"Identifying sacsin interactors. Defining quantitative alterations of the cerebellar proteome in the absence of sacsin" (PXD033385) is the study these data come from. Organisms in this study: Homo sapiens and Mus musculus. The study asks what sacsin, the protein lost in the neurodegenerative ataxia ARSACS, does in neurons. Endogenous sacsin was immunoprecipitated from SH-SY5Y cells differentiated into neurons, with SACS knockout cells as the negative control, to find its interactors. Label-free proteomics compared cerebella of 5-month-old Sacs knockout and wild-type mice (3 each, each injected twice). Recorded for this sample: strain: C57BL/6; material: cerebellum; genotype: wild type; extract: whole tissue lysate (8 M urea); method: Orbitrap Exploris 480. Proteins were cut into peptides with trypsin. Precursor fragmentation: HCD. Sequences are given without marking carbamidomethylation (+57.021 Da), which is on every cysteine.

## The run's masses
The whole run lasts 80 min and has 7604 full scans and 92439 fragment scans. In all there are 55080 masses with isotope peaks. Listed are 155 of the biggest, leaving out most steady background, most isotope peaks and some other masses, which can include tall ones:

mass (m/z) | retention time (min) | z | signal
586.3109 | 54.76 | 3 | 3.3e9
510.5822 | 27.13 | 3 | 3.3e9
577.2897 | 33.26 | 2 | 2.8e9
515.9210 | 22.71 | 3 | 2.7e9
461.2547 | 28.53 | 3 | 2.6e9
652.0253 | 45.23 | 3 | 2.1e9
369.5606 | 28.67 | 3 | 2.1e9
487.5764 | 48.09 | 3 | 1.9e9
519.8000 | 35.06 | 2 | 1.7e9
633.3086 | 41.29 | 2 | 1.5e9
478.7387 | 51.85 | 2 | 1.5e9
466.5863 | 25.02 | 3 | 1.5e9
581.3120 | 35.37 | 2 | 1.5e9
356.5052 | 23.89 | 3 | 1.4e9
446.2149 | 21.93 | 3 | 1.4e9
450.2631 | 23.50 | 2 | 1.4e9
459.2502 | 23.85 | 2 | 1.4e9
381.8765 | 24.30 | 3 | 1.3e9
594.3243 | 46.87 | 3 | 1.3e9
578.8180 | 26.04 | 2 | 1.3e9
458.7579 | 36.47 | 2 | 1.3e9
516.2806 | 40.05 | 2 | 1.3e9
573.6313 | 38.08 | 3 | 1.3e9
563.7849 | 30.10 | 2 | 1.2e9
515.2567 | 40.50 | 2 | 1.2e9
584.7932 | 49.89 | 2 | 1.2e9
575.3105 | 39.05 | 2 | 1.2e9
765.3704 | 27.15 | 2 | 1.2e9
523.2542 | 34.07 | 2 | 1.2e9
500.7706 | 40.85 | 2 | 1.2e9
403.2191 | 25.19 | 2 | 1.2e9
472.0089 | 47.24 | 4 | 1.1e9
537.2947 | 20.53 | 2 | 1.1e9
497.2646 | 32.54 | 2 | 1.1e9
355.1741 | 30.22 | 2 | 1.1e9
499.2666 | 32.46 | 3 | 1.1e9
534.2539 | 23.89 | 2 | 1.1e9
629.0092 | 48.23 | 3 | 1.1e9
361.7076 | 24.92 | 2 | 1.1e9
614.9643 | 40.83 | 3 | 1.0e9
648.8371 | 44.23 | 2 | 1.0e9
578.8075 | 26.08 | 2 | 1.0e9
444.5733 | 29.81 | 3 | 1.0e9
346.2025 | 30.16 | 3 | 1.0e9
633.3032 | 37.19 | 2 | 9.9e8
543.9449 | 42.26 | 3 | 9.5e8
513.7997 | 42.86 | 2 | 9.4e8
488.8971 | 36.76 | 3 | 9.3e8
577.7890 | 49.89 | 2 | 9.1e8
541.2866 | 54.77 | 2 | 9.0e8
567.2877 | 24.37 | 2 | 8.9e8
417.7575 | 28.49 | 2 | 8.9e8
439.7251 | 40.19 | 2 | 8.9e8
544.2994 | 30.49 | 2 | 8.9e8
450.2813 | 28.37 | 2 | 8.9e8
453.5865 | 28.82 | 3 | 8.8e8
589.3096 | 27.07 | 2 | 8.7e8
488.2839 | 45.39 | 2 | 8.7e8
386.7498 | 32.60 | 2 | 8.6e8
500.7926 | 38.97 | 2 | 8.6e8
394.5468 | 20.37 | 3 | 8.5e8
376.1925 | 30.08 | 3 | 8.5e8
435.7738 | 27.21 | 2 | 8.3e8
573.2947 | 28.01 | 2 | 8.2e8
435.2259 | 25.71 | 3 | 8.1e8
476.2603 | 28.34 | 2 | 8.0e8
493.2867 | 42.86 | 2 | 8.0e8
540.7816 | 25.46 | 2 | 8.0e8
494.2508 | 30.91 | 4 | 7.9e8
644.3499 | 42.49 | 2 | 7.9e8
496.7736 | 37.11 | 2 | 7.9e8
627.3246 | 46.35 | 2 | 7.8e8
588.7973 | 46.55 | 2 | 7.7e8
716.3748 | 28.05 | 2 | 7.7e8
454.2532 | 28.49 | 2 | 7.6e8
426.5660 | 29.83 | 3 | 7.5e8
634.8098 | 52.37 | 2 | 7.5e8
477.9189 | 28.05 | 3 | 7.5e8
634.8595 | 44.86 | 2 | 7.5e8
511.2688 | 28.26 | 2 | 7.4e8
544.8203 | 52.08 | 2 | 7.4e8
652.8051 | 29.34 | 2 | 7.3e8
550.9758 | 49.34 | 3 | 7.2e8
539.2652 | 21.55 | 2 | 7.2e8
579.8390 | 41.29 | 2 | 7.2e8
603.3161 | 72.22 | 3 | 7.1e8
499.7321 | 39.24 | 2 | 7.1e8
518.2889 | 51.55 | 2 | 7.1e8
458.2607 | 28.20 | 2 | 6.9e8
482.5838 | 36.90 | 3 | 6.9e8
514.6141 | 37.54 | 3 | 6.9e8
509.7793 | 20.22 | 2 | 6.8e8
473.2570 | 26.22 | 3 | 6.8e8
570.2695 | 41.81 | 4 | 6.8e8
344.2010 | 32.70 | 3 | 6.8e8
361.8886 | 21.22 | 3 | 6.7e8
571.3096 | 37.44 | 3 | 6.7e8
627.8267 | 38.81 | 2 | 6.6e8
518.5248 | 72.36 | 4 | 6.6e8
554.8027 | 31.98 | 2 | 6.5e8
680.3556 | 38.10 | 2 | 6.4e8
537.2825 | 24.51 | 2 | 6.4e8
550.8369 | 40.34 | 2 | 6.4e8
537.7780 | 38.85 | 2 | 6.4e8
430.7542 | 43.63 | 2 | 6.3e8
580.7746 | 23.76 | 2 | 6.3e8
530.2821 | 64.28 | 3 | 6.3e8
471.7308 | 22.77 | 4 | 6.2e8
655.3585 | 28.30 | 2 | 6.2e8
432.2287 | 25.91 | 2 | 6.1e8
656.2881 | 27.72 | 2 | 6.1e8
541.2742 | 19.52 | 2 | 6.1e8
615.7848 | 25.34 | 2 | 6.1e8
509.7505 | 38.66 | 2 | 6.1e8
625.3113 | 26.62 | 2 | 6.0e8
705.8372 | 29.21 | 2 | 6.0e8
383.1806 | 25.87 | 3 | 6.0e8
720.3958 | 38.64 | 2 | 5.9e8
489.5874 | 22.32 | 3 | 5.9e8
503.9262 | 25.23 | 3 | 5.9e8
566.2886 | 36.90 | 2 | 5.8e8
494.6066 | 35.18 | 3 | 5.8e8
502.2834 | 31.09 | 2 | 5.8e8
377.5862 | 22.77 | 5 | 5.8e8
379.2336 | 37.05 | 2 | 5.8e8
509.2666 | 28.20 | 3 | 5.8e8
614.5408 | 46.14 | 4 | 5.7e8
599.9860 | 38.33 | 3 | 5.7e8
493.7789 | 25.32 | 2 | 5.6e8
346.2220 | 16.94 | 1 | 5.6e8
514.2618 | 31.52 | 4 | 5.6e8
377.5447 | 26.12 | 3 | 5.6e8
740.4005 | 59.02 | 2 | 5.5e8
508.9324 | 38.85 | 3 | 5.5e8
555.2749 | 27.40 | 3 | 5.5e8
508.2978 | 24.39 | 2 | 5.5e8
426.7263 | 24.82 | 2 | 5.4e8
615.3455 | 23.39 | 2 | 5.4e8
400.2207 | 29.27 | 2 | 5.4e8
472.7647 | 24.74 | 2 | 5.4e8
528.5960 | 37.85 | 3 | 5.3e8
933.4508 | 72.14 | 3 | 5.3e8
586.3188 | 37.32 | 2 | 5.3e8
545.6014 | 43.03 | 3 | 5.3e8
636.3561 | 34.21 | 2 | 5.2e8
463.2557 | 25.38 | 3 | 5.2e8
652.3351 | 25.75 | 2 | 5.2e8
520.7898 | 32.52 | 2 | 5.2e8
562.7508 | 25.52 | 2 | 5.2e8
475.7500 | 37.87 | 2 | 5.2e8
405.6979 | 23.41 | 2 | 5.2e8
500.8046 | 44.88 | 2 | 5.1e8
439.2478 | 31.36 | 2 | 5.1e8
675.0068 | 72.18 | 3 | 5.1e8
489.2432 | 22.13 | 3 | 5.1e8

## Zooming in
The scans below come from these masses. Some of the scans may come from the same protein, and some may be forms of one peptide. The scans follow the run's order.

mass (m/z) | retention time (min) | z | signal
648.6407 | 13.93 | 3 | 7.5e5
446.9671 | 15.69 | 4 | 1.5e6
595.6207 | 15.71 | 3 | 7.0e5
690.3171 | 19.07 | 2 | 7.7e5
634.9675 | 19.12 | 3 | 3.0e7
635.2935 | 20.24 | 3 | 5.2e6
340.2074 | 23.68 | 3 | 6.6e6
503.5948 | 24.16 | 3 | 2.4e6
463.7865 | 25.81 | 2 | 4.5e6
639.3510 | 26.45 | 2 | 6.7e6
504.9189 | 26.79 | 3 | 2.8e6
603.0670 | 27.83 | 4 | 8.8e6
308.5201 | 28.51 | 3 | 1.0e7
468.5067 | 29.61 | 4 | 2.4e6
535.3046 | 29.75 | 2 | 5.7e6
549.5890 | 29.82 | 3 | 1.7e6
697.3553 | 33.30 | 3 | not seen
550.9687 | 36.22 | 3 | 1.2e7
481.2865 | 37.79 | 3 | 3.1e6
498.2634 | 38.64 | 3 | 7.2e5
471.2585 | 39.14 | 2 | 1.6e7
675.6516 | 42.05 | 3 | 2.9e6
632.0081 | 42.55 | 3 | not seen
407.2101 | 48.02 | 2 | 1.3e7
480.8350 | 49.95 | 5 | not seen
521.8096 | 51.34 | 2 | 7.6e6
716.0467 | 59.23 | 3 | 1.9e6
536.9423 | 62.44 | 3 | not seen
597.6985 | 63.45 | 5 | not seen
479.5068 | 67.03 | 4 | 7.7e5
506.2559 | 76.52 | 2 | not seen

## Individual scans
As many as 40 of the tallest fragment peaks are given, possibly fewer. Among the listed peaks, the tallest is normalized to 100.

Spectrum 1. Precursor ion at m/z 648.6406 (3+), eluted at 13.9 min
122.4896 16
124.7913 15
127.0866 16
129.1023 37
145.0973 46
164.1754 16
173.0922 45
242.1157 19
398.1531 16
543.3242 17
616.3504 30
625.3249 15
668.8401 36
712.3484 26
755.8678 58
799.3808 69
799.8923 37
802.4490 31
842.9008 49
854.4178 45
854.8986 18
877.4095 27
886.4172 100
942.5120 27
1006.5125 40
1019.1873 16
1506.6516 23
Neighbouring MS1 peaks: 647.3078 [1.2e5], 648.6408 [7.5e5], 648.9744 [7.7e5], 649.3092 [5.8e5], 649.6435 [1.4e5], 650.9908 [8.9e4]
Leading candidate: ATSSSSSSSGVGM(ox)SVGQGR(me)GK
Chance of being right: 80%
Close rivals: other, 20%
Source protein: Lamin-B2 (Lmnb2, P21619), if the peptide is right
Assigned peaks: y1-H2O (129.1023), a2 (145.0973), b2 (173.0922), b3-H2O (242.1157), y6 (616.3504), y13²⁺ (625.3249), y14²⁺ (668.8401), y15²⁺ (712.3484), y16²⁺ (755.8678), y17²⁺ (799.3808), y8 (802.4490), y18²⁺ (842.9008), y19-CH4SO²⁺ (854.4178), y19-H2O²⁺ (877.4095), y19²⁺ (886.4172), y10-CH4SO (942.5120), y10 (1006.5125)

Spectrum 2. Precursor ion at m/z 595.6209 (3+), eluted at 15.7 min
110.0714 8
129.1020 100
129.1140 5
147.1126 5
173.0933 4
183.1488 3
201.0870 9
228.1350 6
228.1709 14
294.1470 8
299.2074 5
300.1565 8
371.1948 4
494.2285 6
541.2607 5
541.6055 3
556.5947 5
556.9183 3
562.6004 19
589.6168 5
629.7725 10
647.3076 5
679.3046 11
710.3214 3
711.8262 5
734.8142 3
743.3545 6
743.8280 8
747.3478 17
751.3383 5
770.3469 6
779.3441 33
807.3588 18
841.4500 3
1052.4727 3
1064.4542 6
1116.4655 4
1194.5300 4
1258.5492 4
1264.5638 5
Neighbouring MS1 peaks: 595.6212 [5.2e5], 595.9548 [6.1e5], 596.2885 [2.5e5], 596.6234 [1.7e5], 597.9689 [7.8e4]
Leading candidate: VKAEVAAGDHPTDAEM(ox)K
Chance of being right: 99%
Source protein: Peptidyl-prolyl cis-trans isomerase FKBP4 (Fkbp4, P30416)
Assigned peaks: imm H (110.0714), y1-H2O (129.1020), y1 (147.1126), b2 (228.1709), y2 (294.1470), b3 (299.2074), int AEV (300.1565), int AEVA (371.1948), y4 (494.2285), y16³⁺ (562.6004), parent-H2O³⁺ (589.6168), y12²⁺ (629.7725), y13-CH4SO²⁺ (647.3076), y13²⁺ (679.3046), y14-CH4SO²⁺ (711.8262), y14-H2O²⁺ (734.8142), y7-CH4SO (743.3545), y14²⁺ (743.8280), y15-CH4SO²⁺ (747.3478), y15-H2O²⁺ (770.3469), y15²⁺ (779.3441), y7 (807.3588), b9 (841.4500), y10 (1116.4655), y12 (1258.5492)

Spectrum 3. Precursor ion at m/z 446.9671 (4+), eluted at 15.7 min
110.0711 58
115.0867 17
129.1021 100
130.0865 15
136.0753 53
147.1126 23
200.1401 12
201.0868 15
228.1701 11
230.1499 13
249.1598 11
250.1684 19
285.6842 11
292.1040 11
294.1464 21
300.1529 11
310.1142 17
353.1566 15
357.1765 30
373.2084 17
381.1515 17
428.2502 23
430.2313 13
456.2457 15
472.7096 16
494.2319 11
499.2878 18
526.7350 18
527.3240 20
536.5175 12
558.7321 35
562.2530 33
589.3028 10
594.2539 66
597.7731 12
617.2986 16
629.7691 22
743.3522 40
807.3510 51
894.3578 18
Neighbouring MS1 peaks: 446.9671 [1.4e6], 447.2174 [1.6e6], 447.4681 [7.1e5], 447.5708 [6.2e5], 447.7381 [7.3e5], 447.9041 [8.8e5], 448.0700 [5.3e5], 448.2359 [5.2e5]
Same neutral mass as scan 2, at another charge and at about the same time. Recurring here: scan 2's b2, y1, y2, y4, y7 and y12²⁺.
Leading candidate: VKAEVAAGDHPTDAEM(ox)K
Chance of being right: 99%
Source protein: Peptidyl-prolyl cis-trans isomerase FKBP4 (Fkbp4, P30416)
Assigned peaks: imm H (110.0711), y1-H2O (129.1021), y1-NH3 (130.0865), y1 (147.1126), b2 (228.1701), y2-CH4SO (230.1499), y2 (294.1464), int AEV (300.1529), int GDH (310.1142), int AGDH (381.1515), b4 (428.2502), y4-CH4SO (430.2313), y8²⁺ (472.7096), y4 (494.2319), y10-CH4SO²⁺ (526.7350), b5 (527.3240), y10²⁺ (558.7321), y11-CH4SO²⁺ (562.2530), y11²⁺ (594.2539), y12-CH4SO²⁺ (597.7731), y12²⁺ (629.7691), y7-CH4SO (743.3522), y7 (807.3510)

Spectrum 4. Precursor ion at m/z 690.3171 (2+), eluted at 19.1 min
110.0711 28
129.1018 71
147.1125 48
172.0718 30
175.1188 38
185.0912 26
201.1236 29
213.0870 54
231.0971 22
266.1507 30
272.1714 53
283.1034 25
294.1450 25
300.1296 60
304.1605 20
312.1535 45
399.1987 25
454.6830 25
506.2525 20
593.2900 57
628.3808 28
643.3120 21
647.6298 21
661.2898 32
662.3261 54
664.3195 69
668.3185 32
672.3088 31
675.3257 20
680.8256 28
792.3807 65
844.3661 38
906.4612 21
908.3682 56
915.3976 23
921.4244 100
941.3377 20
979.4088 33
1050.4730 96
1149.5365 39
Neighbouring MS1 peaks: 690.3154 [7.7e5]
Leading candidate: ETVEEQASTTER
Chance of being right: 99%
Source protein: Cullin-4B (Cul4b, A2A432)
Assigned peaks: y1 (175.1188), int TV (201.1236), b2-H2O (213.0870), b2 (231.0971), y2 (304.1605), b3-H2O (312.1535), y4 (506.2525), y5 (593.2900), y6 (664.3195), y7 (792.3807), y8 (921.4244), y9 (1050.4730), y10 (1149.5365)

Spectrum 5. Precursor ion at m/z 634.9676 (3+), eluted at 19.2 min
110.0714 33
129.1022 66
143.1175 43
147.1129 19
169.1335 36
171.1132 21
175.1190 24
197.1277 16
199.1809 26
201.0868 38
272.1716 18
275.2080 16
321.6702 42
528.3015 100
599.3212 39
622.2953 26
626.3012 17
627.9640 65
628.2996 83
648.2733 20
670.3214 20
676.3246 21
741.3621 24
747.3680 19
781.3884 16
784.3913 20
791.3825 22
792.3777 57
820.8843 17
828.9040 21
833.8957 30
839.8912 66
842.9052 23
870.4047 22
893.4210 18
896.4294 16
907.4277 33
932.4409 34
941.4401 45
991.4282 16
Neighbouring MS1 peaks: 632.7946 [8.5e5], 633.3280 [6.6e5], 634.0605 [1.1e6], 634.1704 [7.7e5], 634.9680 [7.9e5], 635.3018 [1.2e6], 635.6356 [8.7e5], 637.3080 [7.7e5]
Leading candidate: GERNNVAENQSRVETEA
Chance of being right: 90%
Source protein: Peptidyl-prolyl cis-trans isomerase FKBP4 (Fkbp4, P30416)
Assigned peaks: y2-H2O (201.0868), b6 (670.3214), b7 (741.3621), y7 (791.3825), b14²⁺ (792.3777), b15-H2O²⁺ (833.8957), b15²⁺ (842.9052), b8 (870.4047), b16²⁺ (907.4277)

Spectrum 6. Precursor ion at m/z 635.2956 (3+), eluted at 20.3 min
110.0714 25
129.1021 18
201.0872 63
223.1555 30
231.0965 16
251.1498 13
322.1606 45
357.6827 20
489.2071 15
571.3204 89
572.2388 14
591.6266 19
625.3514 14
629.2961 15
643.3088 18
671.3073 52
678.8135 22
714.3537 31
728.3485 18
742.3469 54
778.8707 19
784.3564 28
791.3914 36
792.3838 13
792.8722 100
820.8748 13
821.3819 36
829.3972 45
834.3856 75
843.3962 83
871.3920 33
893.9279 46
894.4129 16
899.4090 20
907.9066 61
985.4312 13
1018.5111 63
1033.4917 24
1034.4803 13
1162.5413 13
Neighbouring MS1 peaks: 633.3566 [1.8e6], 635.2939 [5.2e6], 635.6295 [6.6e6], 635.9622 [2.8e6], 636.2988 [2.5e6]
Against scan 5, this peptide measures about 0.98 Da heavier. Shared peaks include scan 5's y7. Shifted by that mass, divided by the ion's charge: that scan's b6 to 671.3073, b7 to 742.3469, b8 to 871.3920, b14²⁺ to 792.8722, b15²⁺ to 843.3962.
Leading candidate: GERN(deam)NVAENQSRVETEA
Chance of being right: 50%
Close rivals: GERNN(deam)VAENQSRVETEA, 45%
The peaks do not settle the modification site.
Source protein: Peptidyl-prolyl cis-trans isomerase FKBP4 (Fkbp4, P30416)
Assigned peaks (top candidate): y2-H2O (201.0872), int ET (231.0965), b5 (572.2388), parent-H2O³⁺ (629.2961), b6 (671.3073), b12²⁺ (678.8135), a7 (714.3537), b13²⁺ (728.3485), b7 (742.3469), b14-NH3²⁺ (784.3564), y7 (791.3914), b14²⁺ (792.8722), b15-H2O²⁺ (834.3856), b15²⁺ (843.3962), b8 (871.3920), b16-NH3²⁺ (899.4090), b16²⁺ (907.9066), b9 (985.4312), y9 (1033.4917), y10 (1162.5413)

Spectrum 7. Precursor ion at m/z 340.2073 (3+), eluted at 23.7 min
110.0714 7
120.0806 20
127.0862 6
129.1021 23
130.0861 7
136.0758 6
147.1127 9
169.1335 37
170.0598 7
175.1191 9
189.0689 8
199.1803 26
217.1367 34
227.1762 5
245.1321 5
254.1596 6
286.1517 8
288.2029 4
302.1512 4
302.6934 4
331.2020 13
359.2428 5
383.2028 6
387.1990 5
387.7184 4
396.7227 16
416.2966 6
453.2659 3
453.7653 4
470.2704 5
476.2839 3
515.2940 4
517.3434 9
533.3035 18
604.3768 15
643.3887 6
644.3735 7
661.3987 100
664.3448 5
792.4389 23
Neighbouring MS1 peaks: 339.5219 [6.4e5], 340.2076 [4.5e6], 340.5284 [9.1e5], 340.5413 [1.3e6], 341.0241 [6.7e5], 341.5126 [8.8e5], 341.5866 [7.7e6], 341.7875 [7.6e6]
Leading candidate: ILMGSTLRK
Chance of being right: 99%
Source protein: cAMP-dependent protein kinase type I-beta regulatory subunit (Prkar1b, P12849) (or a close relative)
Assigned peaks: y1-H2O (129.1021), y1-NH3 (130.0861), y1 (147.1127), int MG (189.0689), a2 (199.1803), int LM-CO (217.1367), b2 (227.1762), int LM (245.1321), int LMG (302.1512), y5²⁺ (302.6934), y6²⁺ (331.2020), y7-H2O²⁺ (387.7184), y7²⁺ (396.7227), y3 (416.2966), y8²⁺ (453.2659), y8²⁺ M+1 (453.7653), y4 (517.3434), y5 (604.3768), y6-H2O (643.3887), y6-NH3 (644.3735), y6 (661.3987), y7 (792.4389)

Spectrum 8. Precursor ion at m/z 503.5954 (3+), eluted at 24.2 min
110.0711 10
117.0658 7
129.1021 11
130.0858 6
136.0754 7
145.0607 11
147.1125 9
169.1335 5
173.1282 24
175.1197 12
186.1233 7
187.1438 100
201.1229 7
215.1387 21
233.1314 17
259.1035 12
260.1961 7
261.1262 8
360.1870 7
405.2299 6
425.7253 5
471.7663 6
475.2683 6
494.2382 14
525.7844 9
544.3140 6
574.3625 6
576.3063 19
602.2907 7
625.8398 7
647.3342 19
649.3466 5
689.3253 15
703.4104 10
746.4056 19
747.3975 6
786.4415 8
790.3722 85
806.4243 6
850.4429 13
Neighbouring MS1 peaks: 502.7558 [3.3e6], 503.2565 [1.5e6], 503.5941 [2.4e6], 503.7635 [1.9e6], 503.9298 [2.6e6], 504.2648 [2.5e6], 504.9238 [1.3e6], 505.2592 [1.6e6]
Leading candidate: SGNVTTVM(ox)ETIGRK
Chance of being right: 99%
Source protein: Complex I assembly factor ACAD9, mitochondrial (Acad9, Q8JZN5)
Assigned peaks: a2 (117.0658), y1-H2O (129.1021), y1-NH3 (130.0858), b2 (145.0607), y1 (147.1125), b3 (259.1035), y7²⁺ (425.7253), y9²⁺ (525.7844), y5 (574.3625), y10²⁺ (576.3063), y11²⁺ (625.8398), y6 (703.4104), y7-CH4SO (786.4415), y7 (850.4429)

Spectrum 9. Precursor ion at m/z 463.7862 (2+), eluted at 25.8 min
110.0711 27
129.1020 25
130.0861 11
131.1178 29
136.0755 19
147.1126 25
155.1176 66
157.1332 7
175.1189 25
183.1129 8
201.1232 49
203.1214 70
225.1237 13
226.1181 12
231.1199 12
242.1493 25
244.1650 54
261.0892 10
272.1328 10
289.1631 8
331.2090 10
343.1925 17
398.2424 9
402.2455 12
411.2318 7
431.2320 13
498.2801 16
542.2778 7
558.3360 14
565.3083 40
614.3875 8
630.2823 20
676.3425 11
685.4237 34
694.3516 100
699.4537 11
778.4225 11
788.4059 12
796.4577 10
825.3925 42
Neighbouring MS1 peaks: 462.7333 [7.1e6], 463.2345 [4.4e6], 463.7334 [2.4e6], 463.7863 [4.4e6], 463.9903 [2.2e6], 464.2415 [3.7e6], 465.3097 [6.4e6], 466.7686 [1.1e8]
Leading candidate: LQATAVVPK
Chance of being right: 99%
Source protein: Amyloid beta precursor protein binding family B member 1 (Apbb1, Q9QXJ1)
Assigned peaks: y1-H2O (129.1020), y1-NH3 (130.0861), y1 (147.1126), b2-NH3 (225.1237), b2 (242.1493), y2 (244.1650), y8-H2O²⁺ (398.2424), y6 (614.3875), y7 (685.4237), y8-NH3 (796.4577)

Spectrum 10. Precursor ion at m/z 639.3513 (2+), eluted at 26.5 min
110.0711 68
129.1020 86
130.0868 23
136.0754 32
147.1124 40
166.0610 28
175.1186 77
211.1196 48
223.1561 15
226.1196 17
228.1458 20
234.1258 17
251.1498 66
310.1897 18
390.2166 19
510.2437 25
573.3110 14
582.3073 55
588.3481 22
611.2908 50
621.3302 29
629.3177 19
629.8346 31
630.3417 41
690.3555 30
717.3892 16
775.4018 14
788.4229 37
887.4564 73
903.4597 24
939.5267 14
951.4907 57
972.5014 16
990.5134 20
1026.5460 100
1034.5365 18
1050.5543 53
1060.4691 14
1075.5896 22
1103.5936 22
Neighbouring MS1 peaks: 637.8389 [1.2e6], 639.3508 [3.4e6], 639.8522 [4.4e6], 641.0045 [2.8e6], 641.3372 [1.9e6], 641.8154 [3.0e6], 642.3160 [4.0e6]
Leading candidate: ARVYAEVNSLR
Chance of being right: 99%
Source protein: Casein kinase II subunit alpha' (Csnk2a2, O54833)
Assigned peaks: imm Y (136.0754), y1 (175.1186), b2-NH3 (211.1196), b2 (228.1458), b3-NH3 (310.1897), y5 (588.3481), parent-H2O²⁺ (630.3417), b6 (690.3555), y6 (717.3892), y7 (788.4229), b8 (903.4597), y8 (951.4907), b9-H2O (972.5014), b9 (990.5134), y9 (1050.5543), a10 (1075.5896), b10 (1103.5936)

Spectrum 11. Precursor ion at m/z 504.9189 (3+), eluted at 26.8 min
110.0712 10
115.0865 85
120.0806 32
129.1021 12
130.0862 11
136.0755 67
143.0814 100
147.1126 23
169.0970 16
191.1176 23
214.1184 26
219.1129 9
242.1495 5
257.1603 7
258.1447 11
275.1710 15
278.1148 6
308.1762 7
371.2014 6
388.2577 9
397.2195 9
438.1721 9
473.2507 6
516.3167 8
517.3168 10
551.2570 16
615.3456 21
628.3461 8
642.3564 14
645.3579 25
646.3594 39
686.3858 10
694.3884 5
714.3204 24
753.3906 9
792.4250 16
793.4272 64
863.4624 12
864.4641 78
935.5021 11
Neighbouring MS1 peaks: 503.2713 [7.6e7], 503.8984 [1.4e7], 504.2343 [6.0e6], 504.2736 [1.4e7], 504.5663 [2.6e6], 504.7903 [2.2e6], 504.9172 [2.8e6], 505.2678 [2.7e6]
Leading candidate: QREFEEYIRDK
Chance of being right: 60%
Close rivals: other, 40%
Source protein: Transcription elongation regulator 1 (Tcerg1, Q8CGF7), if the peptide is right
Assigned peaks: imm F (120.0806), y1-H2O (129.1021), y1-NH3 (130.0862), imm Y (136.0755), y1 (147.1126), y4-H2O²⁺ (257.1603), y5 (694.3884)

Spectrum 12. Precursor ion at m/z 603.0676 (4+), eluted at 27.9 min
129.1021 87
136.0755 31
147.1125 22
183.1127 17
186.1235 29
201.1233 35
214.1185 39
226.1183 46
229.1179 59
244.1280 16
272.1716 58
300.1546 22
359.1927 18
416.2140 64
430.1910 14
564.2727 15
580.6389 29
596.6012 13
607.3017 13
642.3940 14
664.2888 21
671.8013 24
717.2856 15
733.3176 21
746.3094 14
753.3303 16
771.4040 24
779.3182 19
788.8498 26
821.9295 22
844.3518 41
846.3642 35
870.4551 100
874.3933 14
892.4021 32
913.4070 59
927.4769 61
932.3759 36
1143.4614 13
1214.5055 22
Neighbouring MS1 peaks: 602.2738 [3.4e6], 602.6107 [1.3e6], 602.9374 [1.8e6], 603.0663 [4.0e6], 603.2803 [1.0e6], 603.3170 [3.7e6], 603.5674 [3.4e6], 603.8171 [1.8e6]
Leading candidate: GSVVNVNPTNTRPQSDTPEIRK
Chance of being right: 90%
Source protein: Mitogen-activated protein kinase kinase kinase kinase 4 (Map4k4, P97820)
Assigned peaks: y1-H2O (129.1021), y1 (147.1125), b3-H2O (226.1183), b3 (244.1280), y15³⁺ (580.6389), y5 (642.3940), y13²⁺ (771.4040), y14²⁺ (821.9295), y15²⁺ (870.4551), y16²⁺ (927.4769)

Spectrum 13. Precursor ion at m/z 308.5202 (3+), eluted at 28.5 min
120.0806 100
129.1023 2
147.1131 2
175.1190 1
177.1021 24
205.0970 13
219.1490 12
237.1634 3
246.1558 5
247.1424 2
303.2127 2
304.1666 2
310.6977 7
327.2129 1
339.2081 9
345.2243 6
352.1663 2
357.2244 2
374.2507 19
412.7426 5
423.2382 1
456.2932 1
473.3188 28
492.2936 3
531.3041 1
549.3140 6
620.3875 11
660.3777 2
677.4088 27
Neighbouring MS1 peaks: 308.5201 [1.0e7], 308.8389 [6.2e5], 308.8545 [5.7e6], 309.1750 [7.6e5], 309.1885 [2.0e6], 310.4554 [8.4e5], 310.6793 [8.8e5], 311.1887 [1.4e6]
Leading candidate: VFGFVARK
Chance of being right: 99%
Source protein: Tensin-3 (Tns3, Q5SSZ5)
Assigned peaks: imm F (120.0806), y1-H2O (129.1023), y1 (147.1131), int FG-CO (177.1021), int FG (205.0970), a2 (219.1490), y4²⁺ (237.1634), b2 (247.1424), y2 (303.2127), b3 (304.1666), y5²⁺ (310.6977), int VAR (327.2129), y6²⁺ (339.2081), int FGF (352.1663), y3-NH3 (357.2244), y3 (374.2507), y7²⁺ (412.7426), y4-NH3 (456.2932), y4 (473.3188), y5 (620.3875), y6-NH3 (660.3777), y6 (677.4088)

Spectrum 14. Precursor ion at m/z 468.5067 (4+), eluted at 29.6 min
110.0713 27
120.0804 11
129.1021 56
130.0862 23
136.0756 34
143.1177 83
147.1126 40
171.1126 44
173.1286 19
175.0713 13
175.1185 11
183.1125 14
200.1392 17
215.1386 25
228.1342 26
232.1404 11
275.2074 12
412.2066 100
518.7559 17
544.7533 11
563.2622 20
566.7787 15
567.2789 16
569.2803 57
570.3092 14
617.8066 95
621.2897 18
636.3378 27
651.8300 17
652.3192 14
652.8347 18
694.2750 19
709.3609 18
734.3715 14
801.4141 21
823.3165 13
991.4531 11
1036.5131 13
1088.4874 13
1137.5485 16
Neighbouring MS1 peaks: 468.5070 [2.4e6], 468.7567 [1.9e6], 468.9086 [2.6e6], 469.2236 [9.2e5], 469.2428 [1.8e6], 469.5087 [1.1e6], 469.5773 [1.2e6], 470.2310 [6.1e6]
Leading candidate: LNLLTCQVKPNAEDKK
Chance of being right: 90%
Source protein: Arf-GAP with SH3 domain, ANK repeat and PH domain-containing protein 1 (Asap1, Q9QWY8)
Assigned peaks: y1-H2O (129.1021), y1-NH3 (130.0862), y1 (147.1126), a2 (200.1392), b2 (228.1342), y2 (275.2074), y10-NH3²⁺ (570.3092), y12²⁺ (709.3609), y7 (801.4141)

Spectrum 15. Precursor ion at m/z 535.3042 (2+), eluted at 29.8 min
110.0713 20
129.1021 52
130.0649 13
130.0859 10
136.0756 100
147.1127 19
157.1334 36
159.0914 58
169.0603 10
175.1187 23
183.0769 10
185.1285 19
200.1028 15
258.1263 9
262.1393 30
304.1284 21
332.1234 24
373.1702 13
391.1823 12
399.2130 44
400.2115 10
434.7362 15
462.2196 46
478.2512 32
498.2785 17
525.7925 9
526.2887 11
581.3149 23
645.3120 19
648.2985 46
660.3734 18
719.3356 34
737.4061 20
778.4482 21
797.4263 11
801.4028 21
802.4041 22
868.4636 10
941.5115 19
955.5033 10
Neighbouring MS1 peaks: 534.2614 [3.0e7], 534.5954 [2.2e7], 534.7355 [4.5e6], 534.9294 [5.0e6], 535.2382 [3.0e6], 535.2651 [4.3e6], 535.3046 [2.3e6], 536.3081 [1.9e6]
Leading candidate: KYFILNGSK
Chance of being right: 90%
Source protein: Complex I assembly factor ACAD9, mitochondrial (Acad9, Q8JZN5)
Assigned peaks: y1-H2O (129.1021), y1-NH3 (130.0859), imm Y (136.0756), y1 (147.1127), y7 (778.4482), y8 (941.5115)
Likely also present: LAQENGWGVM(ox)VSHR [z=3] - y1 (175.1187), b2 (185.1285), y3 (399.2130), y4 (498.2785), y5 (645.3120), y7 (801.4028)

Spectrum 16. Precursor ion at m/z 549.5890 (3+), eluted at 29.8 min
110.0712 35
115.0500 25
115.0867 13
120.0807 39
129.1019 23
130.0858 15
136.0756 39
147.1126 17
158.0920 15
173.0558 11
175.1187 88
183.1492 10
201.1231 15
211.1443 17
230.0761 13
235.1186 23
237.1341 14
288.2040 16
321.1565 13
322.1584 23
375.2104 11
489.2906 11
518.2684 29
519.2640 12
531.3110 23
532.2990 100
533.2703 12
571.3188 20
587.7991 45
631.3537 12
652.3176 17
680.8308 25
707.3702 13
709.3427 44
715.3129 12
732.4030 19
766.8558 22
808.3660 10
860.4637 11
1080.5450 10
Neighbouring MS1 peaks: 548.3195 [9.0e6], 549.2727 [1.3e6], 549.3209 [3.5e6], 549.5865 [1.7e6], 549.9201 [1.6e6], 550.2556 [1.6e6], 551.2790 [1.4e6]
Leading candidate: GGDGGEGERFNPGELR
Chance of being right: 99%
Source protein: Transcription elongation regulator 1 (Tcerg1, Q8CGF7)
Assigned peaks: b2 (115.0500), imm F (120.0807), y1-NH3 (158.0920), int GD (173.0558), y1 (175.1187), b3 (230.0761), y2 (288.2040), y5 (571.3188), y10²⁺ (587.7991), y11²⁺ (652.3176), y12²⁺ (680.8308), y13²⁺ (709.3427), y14²⁺ (766.8558)
Likely also present: KYEM(ox)FAQTLQQSR [z=3] - y4 (518.2684), y5 (631.3537), b5 (715.3129), y6 (732.4030)

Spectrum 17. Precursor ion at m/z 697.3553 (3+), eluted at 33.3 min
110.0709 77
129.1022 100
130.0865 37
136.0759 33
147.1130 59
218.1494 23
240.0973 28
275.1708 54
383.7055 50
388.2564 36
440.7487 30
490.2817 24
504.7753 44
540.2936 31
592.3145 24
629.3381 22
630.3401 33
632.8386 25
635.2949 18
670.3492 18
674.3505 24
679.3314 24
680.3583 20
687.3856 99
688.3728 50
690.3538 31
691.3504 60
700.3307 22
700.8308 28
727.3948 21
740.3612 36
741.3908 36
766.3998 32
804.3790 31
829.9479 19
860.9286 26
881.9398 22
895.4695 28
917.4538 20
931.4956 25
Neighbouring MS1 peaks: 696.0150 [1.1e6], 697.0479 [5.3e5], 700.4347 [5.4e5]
Leading candidate: QQLLQEQQLREQEEYK
Chance of being right: 90%
Source protein: Mitogen-activated protein kinase kinase kinase kinase 4 (Map4k4, P97820)
Assigned peaks: y1-H2O (129.1022), y1-NH3 (130.0865), imm Y (136.0759), y1 (147.1130), b2-NH3 (240.0973), parent-H2O³⁺ (691.3504), y11²⁺ (740.3612), y12²⁺ (804.3790), y13²⁺ (860.9286), b14-H2O²⁺ (881.9398), y14²⁺ (917.4538)

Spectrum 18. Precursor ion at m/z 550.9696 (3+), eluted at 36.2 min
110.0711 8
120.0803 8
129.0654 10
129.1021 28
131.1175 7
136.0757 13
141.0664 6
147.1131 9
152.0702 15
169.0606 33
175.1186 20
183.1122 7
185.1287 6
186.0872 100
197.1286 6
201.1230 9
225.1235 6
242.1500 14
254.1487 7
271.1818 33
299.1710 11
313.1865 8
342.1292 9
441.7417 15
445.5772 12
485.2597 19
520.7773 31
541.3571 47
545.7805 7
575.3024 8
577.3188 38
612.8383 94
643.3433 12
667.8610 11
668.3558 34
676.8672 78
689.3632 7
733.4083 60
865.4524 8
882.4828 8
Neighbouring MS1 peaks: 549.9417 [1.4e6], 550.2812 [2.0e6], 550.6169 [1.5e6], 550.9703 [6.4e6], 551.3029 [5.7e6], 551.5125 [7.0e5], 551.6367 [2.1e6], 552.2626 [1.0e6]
Leading candidate: GQIQALASPEDPIRR
Chance of being right: 99%
Source protein: T-complex protein 11-like protein 1 (Tcp11l1, Q8BTG3)
Assigned peaks: b2-NH3 (169.0606), y1 (175.1186), int AL (185.1287), b2 (186.0872), int QI (242.1500), y4²⁺ (271.1818), b3 (299.1710), int IQA (313.1865), int PED (342.1292), y7²⁺ (441.7417), y8²⁺ (485.2597), y9²⁺ (520.7773), y4 (541.3571), y10²⁺ (577.3188), y11²⁺ (612.8383), y12-H2O²⁺ (667.8610), y12-NH3²⁺ (668.3558), y12²⁺ (676.8672), y13²⁺ (733.4083), y7-NH3 (865.4524), y7 (882.4828)

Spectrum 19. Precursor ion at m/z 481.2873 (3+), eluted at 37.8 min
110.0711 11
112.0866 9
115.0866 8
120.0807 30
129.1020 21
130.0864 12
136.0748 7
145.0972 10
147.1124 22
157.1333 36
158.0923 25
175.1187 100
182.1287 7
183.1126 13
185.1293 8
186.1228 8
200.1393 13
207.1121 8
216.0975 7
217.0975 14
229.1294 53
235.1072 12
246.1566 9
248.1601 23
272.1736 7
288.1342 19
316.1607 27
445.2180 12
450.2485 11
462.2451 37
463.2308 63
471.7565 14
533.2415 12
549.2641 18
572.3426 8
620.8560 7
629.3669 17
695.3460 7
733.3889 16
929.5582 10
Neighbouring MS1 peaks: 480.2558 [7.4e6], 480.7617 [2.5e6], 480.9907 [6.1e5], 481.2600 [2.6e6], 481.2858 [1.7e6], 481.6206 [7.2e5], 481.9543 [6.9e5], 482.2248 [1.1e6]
Leading candidate: AINTLNGLRLQTK
Chance of being right: 90%
Source protein: ELAV-like protein 4 (Elavl4, Q61701) (or a close relative)
Assigned peaks: imm R-NH3 (112.0866), y1-H2O (129.1020), y1-NH3 (130.0864), y1 (147.1124), a2 (157.1333), b2 (185.1293), y2 (248.1601), y10²⁺ (572.3426), y11-NH3²⁺ (620.8560), y11²⁺ (629.3669), y8 (929.5582)

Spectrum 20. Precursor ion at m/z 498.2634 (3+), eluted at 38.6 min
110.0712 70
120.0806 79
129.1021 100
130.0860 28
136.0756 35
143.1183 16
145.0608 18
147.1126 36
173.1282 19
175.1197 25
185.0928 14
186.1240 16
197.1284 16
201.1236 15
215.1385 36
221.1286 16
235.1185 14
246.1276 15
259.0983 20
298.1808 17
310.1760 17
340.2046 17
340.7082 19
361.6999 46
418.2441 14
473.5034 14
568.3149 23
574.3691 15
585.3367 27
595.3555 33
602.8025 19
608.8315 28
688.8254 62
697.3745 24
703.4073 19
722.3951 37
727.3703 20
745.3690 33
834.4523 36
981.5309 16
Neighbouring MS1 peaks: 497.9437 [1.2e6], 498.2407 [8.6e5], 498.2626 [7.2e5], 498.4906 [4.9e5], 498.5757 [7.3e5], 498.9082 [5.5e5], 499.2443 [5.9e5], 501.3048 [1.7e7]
Compared with scan 8, this peptide measures about 16.00 Da lighter. Recurring here: that scan's b2, y1, y5 and y6. Shifted by that mass, divided by the ion's charge: scan 8's y7 to 834.4523, y10²⁺ to 568.3149.
Leading candidate: SGNVTTVMETIGRK
Chance of being right: 90%
Source protein: Complex I assembly factor ACAD9, mitochondrial (Acad9, Q8JZN5)
Assigned peaks: y1-H2O (129.1021), y1-NH3 (130.0860), b2 (145.0608), y1 (147.1126), y10²⁺ (568.3149), y5 (574.3691), y11-H2O²⁺ (608.8315), y6 (703.4073), y7 (834.4523)

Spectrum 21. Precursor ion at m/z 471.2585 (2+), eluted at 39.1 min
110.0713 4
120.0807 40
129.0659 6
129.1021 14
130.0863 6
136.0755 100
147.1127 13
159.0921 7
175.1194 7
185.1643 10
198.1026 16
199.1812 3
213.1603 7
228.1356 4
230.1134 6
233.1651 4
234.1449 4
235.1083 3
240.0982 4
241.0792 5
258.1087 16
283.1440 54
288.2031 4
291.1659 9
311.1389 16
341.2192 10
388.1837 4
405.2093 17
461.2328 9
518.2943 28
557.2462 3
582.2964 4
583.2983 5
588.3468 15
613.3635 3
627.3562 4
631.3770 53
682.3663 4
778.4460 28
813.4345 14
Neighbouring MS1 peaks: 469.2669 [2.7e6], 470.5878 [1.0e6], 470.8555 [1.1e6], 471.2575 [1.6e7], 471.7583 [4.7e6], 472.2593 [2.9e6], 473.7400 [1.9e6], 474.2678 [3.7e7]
Leading candidate: YFILNGSK
Chance of being right: 99%
Source protein: Complex I assembly factor ACAD9, mitochondrial (Acad9, Q8JZN5)
Assigned peaks: imm F (120.0807), y1-H2O (129.1021), y1-NH3 (130.0863), imm Y (136.0755), y1 (147.1127), int LN (228.1356), y2 (234.1449), a2 (283.1440), y3 (291.1659), b2 (311.1389), int ILN (341.2192), y4-NH3 (388.1837), y4 (405.2093), y5 (518.2943), y6-H2O (613.3635), y6 (631.3770), y7 (778.4460)

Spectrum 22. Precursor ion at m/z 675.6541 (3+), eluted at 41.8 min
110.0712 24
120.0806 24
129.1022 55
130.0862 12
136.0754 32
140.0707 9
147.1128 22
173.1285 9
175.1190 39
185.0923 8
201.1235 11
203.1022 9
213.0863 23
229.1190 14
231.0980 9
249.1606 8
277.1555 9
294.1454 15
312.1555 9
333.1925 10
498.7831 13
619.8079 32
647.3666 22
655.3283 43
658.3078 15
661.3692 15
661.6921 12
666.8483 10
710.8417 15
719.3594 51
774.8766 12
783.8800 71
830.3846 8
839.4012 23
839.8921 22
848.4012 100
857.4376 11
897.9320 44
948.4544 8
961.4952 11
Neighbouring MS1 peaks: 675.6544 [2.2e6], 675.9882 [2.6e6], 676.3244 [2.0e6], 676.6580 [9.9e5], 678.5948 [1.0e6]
Leading candidate: ETVEEQASTTERVFQDR
Chance of being right: 99%
Source protein: Cullin-4B (Cul4b, A2A432)
Assigned peaks: imm F (120.0806), int TV-CO (173.1285), y1 (175.1190), int TV (201.1235), a2 (203.1022), b2-H2O (213.0863), int VE (229.1190), b2 (231.0980), b3-H2O (312.1555), y10²⁺ (619.8079), y11²⁺ (655.3283), y12-NH3²⁺ (710.8417), y12²⁺ (719.3594), y13-H2O²⁺ (774.8766), y13²⁺ (783.8800), y14-H2O²⁺ (839.4012), y14-NH3²⁺ (839.8921), y14²⁺ (848.4012), y15²⁺ (897.9320), y16²⁺ (948.4544)

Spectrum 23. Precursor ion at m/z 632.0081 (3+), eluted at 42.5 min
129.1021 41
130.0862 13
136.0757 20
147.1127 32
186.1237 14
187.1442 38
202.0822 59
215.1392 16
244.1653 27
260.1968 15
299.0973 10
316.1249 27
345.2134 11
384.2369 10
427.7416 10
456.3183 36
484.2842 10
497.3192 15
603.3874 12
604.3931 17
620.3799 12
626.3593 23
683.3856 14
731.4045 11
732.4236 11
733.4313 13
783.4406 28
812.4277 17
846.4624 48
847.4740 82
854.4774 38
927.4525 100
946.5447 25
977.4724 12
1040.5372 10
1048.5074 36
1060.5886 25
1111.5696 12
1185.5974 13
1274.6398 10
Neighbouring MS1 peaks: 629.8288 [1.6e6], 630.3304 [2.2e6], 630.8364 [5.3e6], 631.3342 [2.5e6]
Leading candidate: RQVLEGEDIAYKFTPK
Chance of being right: 99%
Source protein: Lamin-B2 (Lmnb2, P21619)
Assigned peaks: y1-H2O (129.1021), y1-NH3 (130.0862), imm Y (136.0757), y1 (147.1127), y2 (244.1653), y3 (345.2134), b3 (384.2369), y7²⁺ (427.7416), y8²⁺ (484.2842), b4 (497.3192), y5 (620.3799), b5 (626.3593), b6 (683.3856), y6 (783.4406), b7 (812.4277), y7 (854.4774), b8 (927.4525), b9 (1040.5372), b10 (1111.5696), b11 (1274.6398)

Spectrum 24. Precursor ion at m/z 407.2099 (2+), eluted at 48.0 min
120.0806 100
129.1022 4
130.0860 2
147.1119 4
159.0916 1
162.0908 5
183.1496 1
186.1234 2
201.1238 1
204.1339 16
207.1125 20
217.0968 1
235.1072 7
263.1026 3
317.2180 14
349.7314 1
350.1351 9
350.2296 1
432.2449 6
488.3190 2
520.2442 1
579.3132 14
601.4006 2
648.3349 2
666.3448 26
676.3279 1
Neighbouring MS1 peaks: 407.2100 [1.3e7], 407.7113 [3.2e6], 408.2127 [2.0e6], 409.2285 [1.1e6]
Leading candidate: FSFDLGK
Chance of being right: 99%
Source protein: Peptidyl-prolyl cis-trans isomerase FKBP4 (Fkbp4, P30416)
Assigned peaks: imm F (120.0806), y1-H2O (129.1022), y1-NH3 (130.0860), y1 (147.1119), y2-H2O (186.1234), y2 (204.1339), a2 (207.1125), b2-H2O (217.0968), b2 (235.1072), int FD (263.1026), y3 (317.2180), int SFD (350.1351), y4 (432.2449), y5 (579.3132), y6-H2O (648.3349), y6 (666.3448)

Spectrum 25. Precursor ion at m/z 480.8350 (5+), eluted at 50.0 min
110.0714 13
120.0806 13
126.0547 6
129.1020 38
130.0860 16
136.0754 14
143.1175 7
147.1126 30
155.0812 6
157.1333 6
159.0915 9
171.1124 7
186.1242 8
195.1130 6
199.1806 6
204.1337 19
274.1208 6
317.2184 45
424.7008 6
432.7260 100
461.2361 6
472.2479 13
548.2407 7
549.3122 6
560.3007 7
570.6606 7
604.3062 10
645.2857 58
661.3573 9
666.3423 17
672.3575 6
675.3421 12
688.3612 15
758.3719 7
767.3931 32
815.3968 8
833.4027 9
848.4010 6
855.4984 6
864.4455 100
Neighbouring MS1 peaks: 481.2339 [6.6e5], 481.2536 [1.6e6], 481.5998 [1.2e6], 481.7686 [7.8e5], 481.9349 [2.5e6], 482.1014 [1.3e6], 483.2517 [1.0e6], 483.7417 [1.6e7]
Leading candidate: QAS(-h2o)AAENHIHELEEALAGERDK
Chance of being right: 10%
Close rivals: QASAAENHIHELE(-h2o)EALAGERDK, 5%; QASAAENHIHELEE(-h2o)ALAGERDK, 5%; QASAAENHIHE(-h2o)LEEALAGERDK, 5%; other, 75%
The peaks do not settle the modification site.
Source protein: Lamin-B2 (Lmnb2, P21619), if the peptide is right
Assigned peaks (top candidate): imm H (110.0714), y1-H2O (129.1020), y1-NH3 (130.0860), y1 (147.1126), y5 (604.3062), y6 (675.3421)

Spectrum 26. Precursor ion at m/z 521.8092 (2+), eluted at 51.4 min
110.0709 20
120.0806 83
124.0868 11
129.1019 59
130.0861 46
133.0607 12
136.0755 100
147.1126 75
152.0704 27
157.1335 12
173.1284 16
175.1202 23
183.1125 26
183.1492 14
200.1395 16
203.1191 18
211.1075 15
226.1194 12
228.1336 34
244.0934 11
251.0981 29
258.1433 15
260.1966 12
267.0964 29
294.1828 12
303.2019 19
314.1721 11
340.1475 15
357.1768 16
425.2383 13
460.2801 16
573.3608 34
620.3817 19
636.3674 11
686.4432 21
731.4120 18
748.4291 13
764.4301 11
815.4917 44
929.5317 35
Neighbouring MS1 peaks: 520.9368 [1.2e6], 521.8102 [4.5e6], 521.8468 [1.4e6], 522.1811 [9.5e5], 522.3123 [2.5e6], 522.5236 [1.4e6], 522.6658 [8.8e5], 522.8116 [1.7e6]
Leading candidate: LNELLEAIK
Chance of being right: 99%
Source protein: Arf-GAP with SH3 domain, ANK repeat and PH domain-containing protein 1 (Asap1, Q9QWY8)
Assigned peaks: y1-H2O (129.1019), y1-NH3 (130.0861), y1 (147.1126), a2 (200.1395), b2-NH3 (211.1075), b2 (228.1336), y2 (260.1966), int LEA (314.1721), b3-NH3 (340.1475), b3 (357.1768), y4 (460.2801), y5 (573.3608), y6 (686.4432), y7 (815.4917), y8 (929.5317)

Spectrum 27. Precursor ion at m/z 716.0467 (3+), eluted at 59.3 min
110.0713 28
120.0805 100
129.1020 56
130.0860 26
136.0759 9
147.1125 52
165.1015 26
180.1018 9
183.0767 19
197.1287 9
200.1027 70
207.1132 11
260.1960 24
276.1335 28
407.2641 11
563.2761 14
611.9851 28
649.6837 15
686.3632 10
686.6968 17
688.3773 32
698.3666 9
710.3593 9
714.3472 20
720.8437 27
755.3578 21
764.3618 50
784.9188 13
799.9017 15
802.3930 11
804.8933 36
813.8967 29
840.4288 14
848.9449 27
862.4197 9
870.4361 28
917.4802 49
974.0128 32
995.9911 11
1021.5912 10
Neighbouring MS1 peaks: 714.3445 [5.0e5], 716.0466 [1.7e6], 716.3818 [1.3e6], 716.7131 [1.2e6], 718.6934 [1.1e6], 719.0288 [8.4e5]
Leading candidate: AQIHQFREDSLDSVLFLK
Chance of being right: 99%
Source protein: Cullin-4B (Cul4b, A2A432)
Assigned peaks: imm H (110.0713), imm F (120.0805), y1-H2O (129.1020), y1-NH3 (130.0860), y1 (147.1125), b2-NH3 (183.0767), b2 (200.1027), y2 (260.1960), int QF (276.1335), y3 (407.2641), b9²⁺ (563.2761), y15³⁺ (611.9851), y16³⁺ (649.6837), b12²⁺ (720.8437), b13-H2O²⁺ (755.3578), b13²⁺ (764.3618), y13²⁺ (784.9188), b14-H2O²⁺ (804.8933), b14²⁺ (813.8967), y14-NH3²⁺ (840.4288), y14²⁺ (848.9449), b15²⁺ (870.4361), y15²⁺ (917.4802), y16²⁺ (974.0128), y9 (1021.5912)

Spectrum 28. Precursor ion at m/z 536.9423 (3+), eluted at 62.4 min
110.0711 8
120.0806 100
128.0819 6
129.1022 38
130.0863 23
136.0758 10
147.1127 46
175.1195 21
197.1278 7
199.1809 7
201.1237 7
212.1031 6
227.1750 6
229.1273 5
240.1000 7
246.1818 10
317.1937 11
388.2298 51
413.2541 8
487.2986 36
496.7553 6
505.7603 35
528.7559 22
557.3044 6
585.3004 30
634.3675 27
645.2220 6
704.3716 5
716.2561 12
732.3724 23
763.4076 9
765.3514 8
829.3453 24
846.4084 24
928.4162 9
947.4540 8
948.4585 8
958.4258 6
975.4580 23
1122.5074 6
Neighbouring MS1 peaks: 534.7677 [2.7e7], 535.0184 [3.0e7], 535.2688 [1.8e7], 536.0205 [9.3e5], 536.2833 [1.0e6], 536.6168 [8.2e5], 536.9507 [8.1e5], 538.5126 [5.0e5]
Leading candidate: DREALFNEFVAAAR
Chance of being right: 99%
Source protein: Transcription elongation regulator 1 (Tcerg1, Q8CGF7)
Assigned peaks: imm F (120.0806), y1 (175.1195), y2-NH3 (229.1273), y3 (317.1937), y4 (388.2298), y5 (487.2986), a5 (557.3044), b5 (585.3004), y6 (634.3675), a6 (704.3716), b6 (732.3724), y7 (763.4076), b7 (846.4084), a8 (947.4540), a8 M+1 (948.4585), b8-NH3 (958.4258), b8 (975.4580), b9 (1122.5074)

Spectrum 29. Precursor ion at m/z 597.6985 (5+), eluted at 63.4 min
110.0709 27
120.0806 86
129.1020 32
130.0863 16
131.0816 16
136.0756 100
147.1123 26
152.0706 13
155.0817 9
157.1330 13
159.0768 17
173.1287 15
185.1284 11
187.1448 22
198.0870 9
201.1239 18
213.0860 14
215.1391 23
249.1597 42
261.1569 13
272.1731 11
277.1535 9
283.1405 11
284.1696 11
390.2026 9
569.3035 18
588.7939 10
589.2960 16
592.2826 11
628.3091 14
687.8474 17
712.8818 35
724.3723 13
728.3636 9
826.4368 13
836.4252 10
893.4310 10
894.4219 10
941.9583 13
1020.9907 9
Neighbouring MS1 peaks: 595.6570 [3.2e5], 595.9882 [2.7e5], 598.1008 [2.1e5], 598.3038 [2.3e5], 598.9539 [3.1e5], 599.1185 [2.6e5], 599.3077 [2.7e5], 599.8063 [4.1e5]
Leading candidate: YIANLGHGLYPDMDPERVGAFVDAVHK
Chance of being right: 90%
Source protein: Uroporphyrinogen decarboxylase (Urod, P70697)
Assigned peaks: imm H (110.0709), imm F (120.0806), y1-H2O (129.1020), y1-NH3 (130.0863), imm Y (136.0756), y1 (147.1123), int IA-CO (157.1330), int IA (185.1284), int PD (213.0860), a2 (249.1597), b2 (277.1535), y2 (284.1696), y5 (569.3035), y17³⁺ (628.3091), y13²⁺ (712.8818), y16²⁺ (893.4310), y17²⁺ (941.9583)

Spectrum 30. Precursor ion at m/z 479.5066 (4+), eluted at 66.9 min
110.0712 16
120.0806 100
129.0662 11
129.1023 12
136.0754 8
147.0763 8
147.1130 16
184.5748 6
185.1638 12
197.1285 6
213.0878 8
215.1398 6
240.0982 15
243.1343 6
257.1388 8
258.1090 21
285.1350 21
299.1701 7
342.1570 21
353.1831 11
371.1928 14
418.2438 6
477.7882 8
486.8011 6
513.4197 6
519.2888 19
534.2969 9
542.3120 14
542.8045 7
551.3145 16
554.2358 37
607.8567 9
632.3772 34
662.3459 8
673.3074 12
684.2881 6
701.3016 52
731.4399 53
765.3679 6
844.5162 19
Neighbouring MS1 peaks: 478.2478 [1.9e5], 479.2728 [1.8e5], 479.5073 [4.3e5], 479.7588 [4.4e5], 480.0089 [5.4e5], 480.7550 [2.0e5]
Leading candidate: HFGPDFLEQIVLTRDK
Chance of being right: 99%
Source protein: 5'(3')-deoxyribonucleotidase, mitochondrial (Nt5m, Q8VCE6)
Assigned peaks: imm H (110.0712), imm F (120.0806), y1-H2O (129.1023), y1 (147.1130), int LT-H2O (197.1285), int PD (213.0878), int LT (215.1398), int EQ-H2O (240.0982), int LE (243.1343), a2 (257.1388), int EQ (258.1090), b2 (285.1350), b3 (342.1570), int LEQ-H2O (353.1831), int LEQ (371.1928), y3 (418.2438), y8-H2O²⁺ (477.7882), y8²⁺ (486.8011), y4 (519.2888), y9-H2O²⁺ (542.3120), y9-NH3²⁺ (542.8045), y9²⁺ (551.3145), b5 (554.2358), y10²⁺ (607.8567), y5 (632.3772), a6 (673.3074), b6 (701.3016), y6 (731.4399), y7 (844.5162)

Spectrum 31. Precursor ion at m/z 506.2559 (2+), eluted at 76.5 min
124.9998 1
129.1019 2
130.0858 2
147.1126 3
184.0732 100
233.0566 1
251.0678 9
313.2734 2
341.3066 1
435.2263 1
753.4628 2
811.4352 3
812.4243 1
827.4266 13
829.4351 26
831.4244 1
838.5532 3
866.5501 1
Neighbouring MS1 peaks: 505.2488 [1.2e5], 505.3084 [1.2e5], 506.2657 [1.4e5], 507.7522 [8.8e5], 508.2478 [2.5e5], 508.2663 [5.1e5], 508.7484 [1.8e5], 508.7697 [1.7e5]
Leading candidate: no peptide assigned

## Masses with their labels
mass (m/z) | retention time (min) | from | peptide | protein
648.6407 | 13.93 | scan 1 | ATSSSSSSSGVGM(ox)SVGQGR(me)GK (uncertain) | Lmnb2, if the peptide is right
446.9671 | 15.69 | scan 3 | VKAEVAAGDHPTDAEM(ox)K | Fkbp4
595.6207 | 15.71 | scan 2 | VKAEVAAGDHPTDAEM(ox)K | Fkbp4
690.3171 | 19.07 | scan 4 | ETVEEQASTTER | Cul4b
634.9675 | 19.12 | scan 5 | GERNNVAENQSRVETEA | Fkbp4
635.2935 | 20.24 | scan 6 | GERN(deam)NVAENQSRVETEA (site uncertain) | Fkbp4
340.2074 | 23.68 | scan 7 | ILMGSTLRK | Prkar1b (or a close relative)
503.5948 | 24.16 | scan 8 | SGNVTTVM(ox)ETIGRK | Acad9
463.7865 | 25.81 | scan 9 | LQATAVVPK | Apbb1
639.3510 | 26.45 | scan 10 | ARVYAEVNSLR | Csnk2a2
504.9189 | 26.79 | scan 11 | QREFEEYIRDK (uncertain) | Tcerg1, if the peptide is right
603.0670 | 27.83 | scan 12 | GSVVNVNPTNTRPQSDTPEIRK | Map4k4
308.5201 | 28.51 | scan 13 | VFGFVARK | Tns3
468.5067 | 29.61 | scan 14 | LNLLTCQVKPNAEDKK | Asap1
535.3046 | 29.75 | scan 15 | KYFILNGSK | Acad9
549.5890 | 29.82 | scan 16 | GGDGGEGERFNPGELR | Tcerg1
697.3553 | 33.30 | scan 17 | QQLLQEQQLREQEEYK | Map4k4
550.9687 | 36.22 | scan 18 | GQIQALASPEDPIRR | Tcp11l1
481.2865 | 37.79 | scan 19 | AINTLNGLRLQTK | Elavl4 (or a close relative)
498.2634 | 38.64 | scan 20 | SGNVTTVMETIGRK | Acad9
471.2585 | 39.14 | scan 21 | YFILNGSK | Acad9
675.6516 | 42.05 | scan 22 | ETVEEQASTTERVFQDR | Cul4b
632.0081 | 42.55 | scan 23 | RQVLEGEDIAYKFTPK | Lmnb2
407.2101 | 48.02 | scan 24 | FSFDLGK | Fkbp4
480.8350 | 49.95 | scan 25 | QAS(-h2o)AAENHIHELEEALAGERDK (only a guess) | Lmnb2, if the peptide is right
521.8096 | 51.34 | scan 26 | LNELLEAIK | Asap1
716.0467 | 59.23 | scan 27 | AQIHQFREDSLDSVLFLK | Cul4b
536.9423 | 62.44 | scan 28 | DREALFNEFVAAAR | Tcerg1
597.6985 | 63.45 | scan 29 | YIANLGHGLYPDMDPERVGAFVDAVHK | Urod
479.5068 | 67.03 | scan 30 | HFGPDFLEQIVLTRDK | Nt5m
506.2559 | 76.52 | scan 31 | unlabelled | -

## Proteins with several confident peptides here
- Scans 2, 3, 5, 6 and 24: 3 peptides of Peptidyl-prolyl cis-trans isomerase FKBP4 (Fkbp4, P30416). These scans cover residues 77-83 and 425-458 of its 458 residues.
- Scans 4, 22 and 27: 3 peptides of Cullin-4B (Cul4b, A2A432). These scans cover residues 327-344 and 887-903 of its 970 residues.
- Scans 8, 15, 20 and 21: 3 peptides of Complex I assembly factor ACAD9, mitochondrial (Acad9, Q8JZN5). These scans cover residues 207-215 and 461-474 of its 625 residues.
- Scans 12 and 17: 2 peptides of Mitogen-activated protein kinase kinase kinase kinase 4 (Map4k4, P97820). These scans cover residues 372-387 and 893-914 of its 1233 residues.
- Scans 14 and 26: 2 peptides of Arf-GAP with SH3 domain, ANK repeat and PH domain-containing protein 1 (Asap1, Q9QWY8). These scans cover residues 383-398 and 579-587 of its 1147 residues.
- Scans 16 and 28: 2 peptides of Transcription elongation regulator 1 (Tcerg1, Q8CGF7). These scans cover residues 5-20 and 770-783 of its 1100 residues. Scan 11 may belong here too.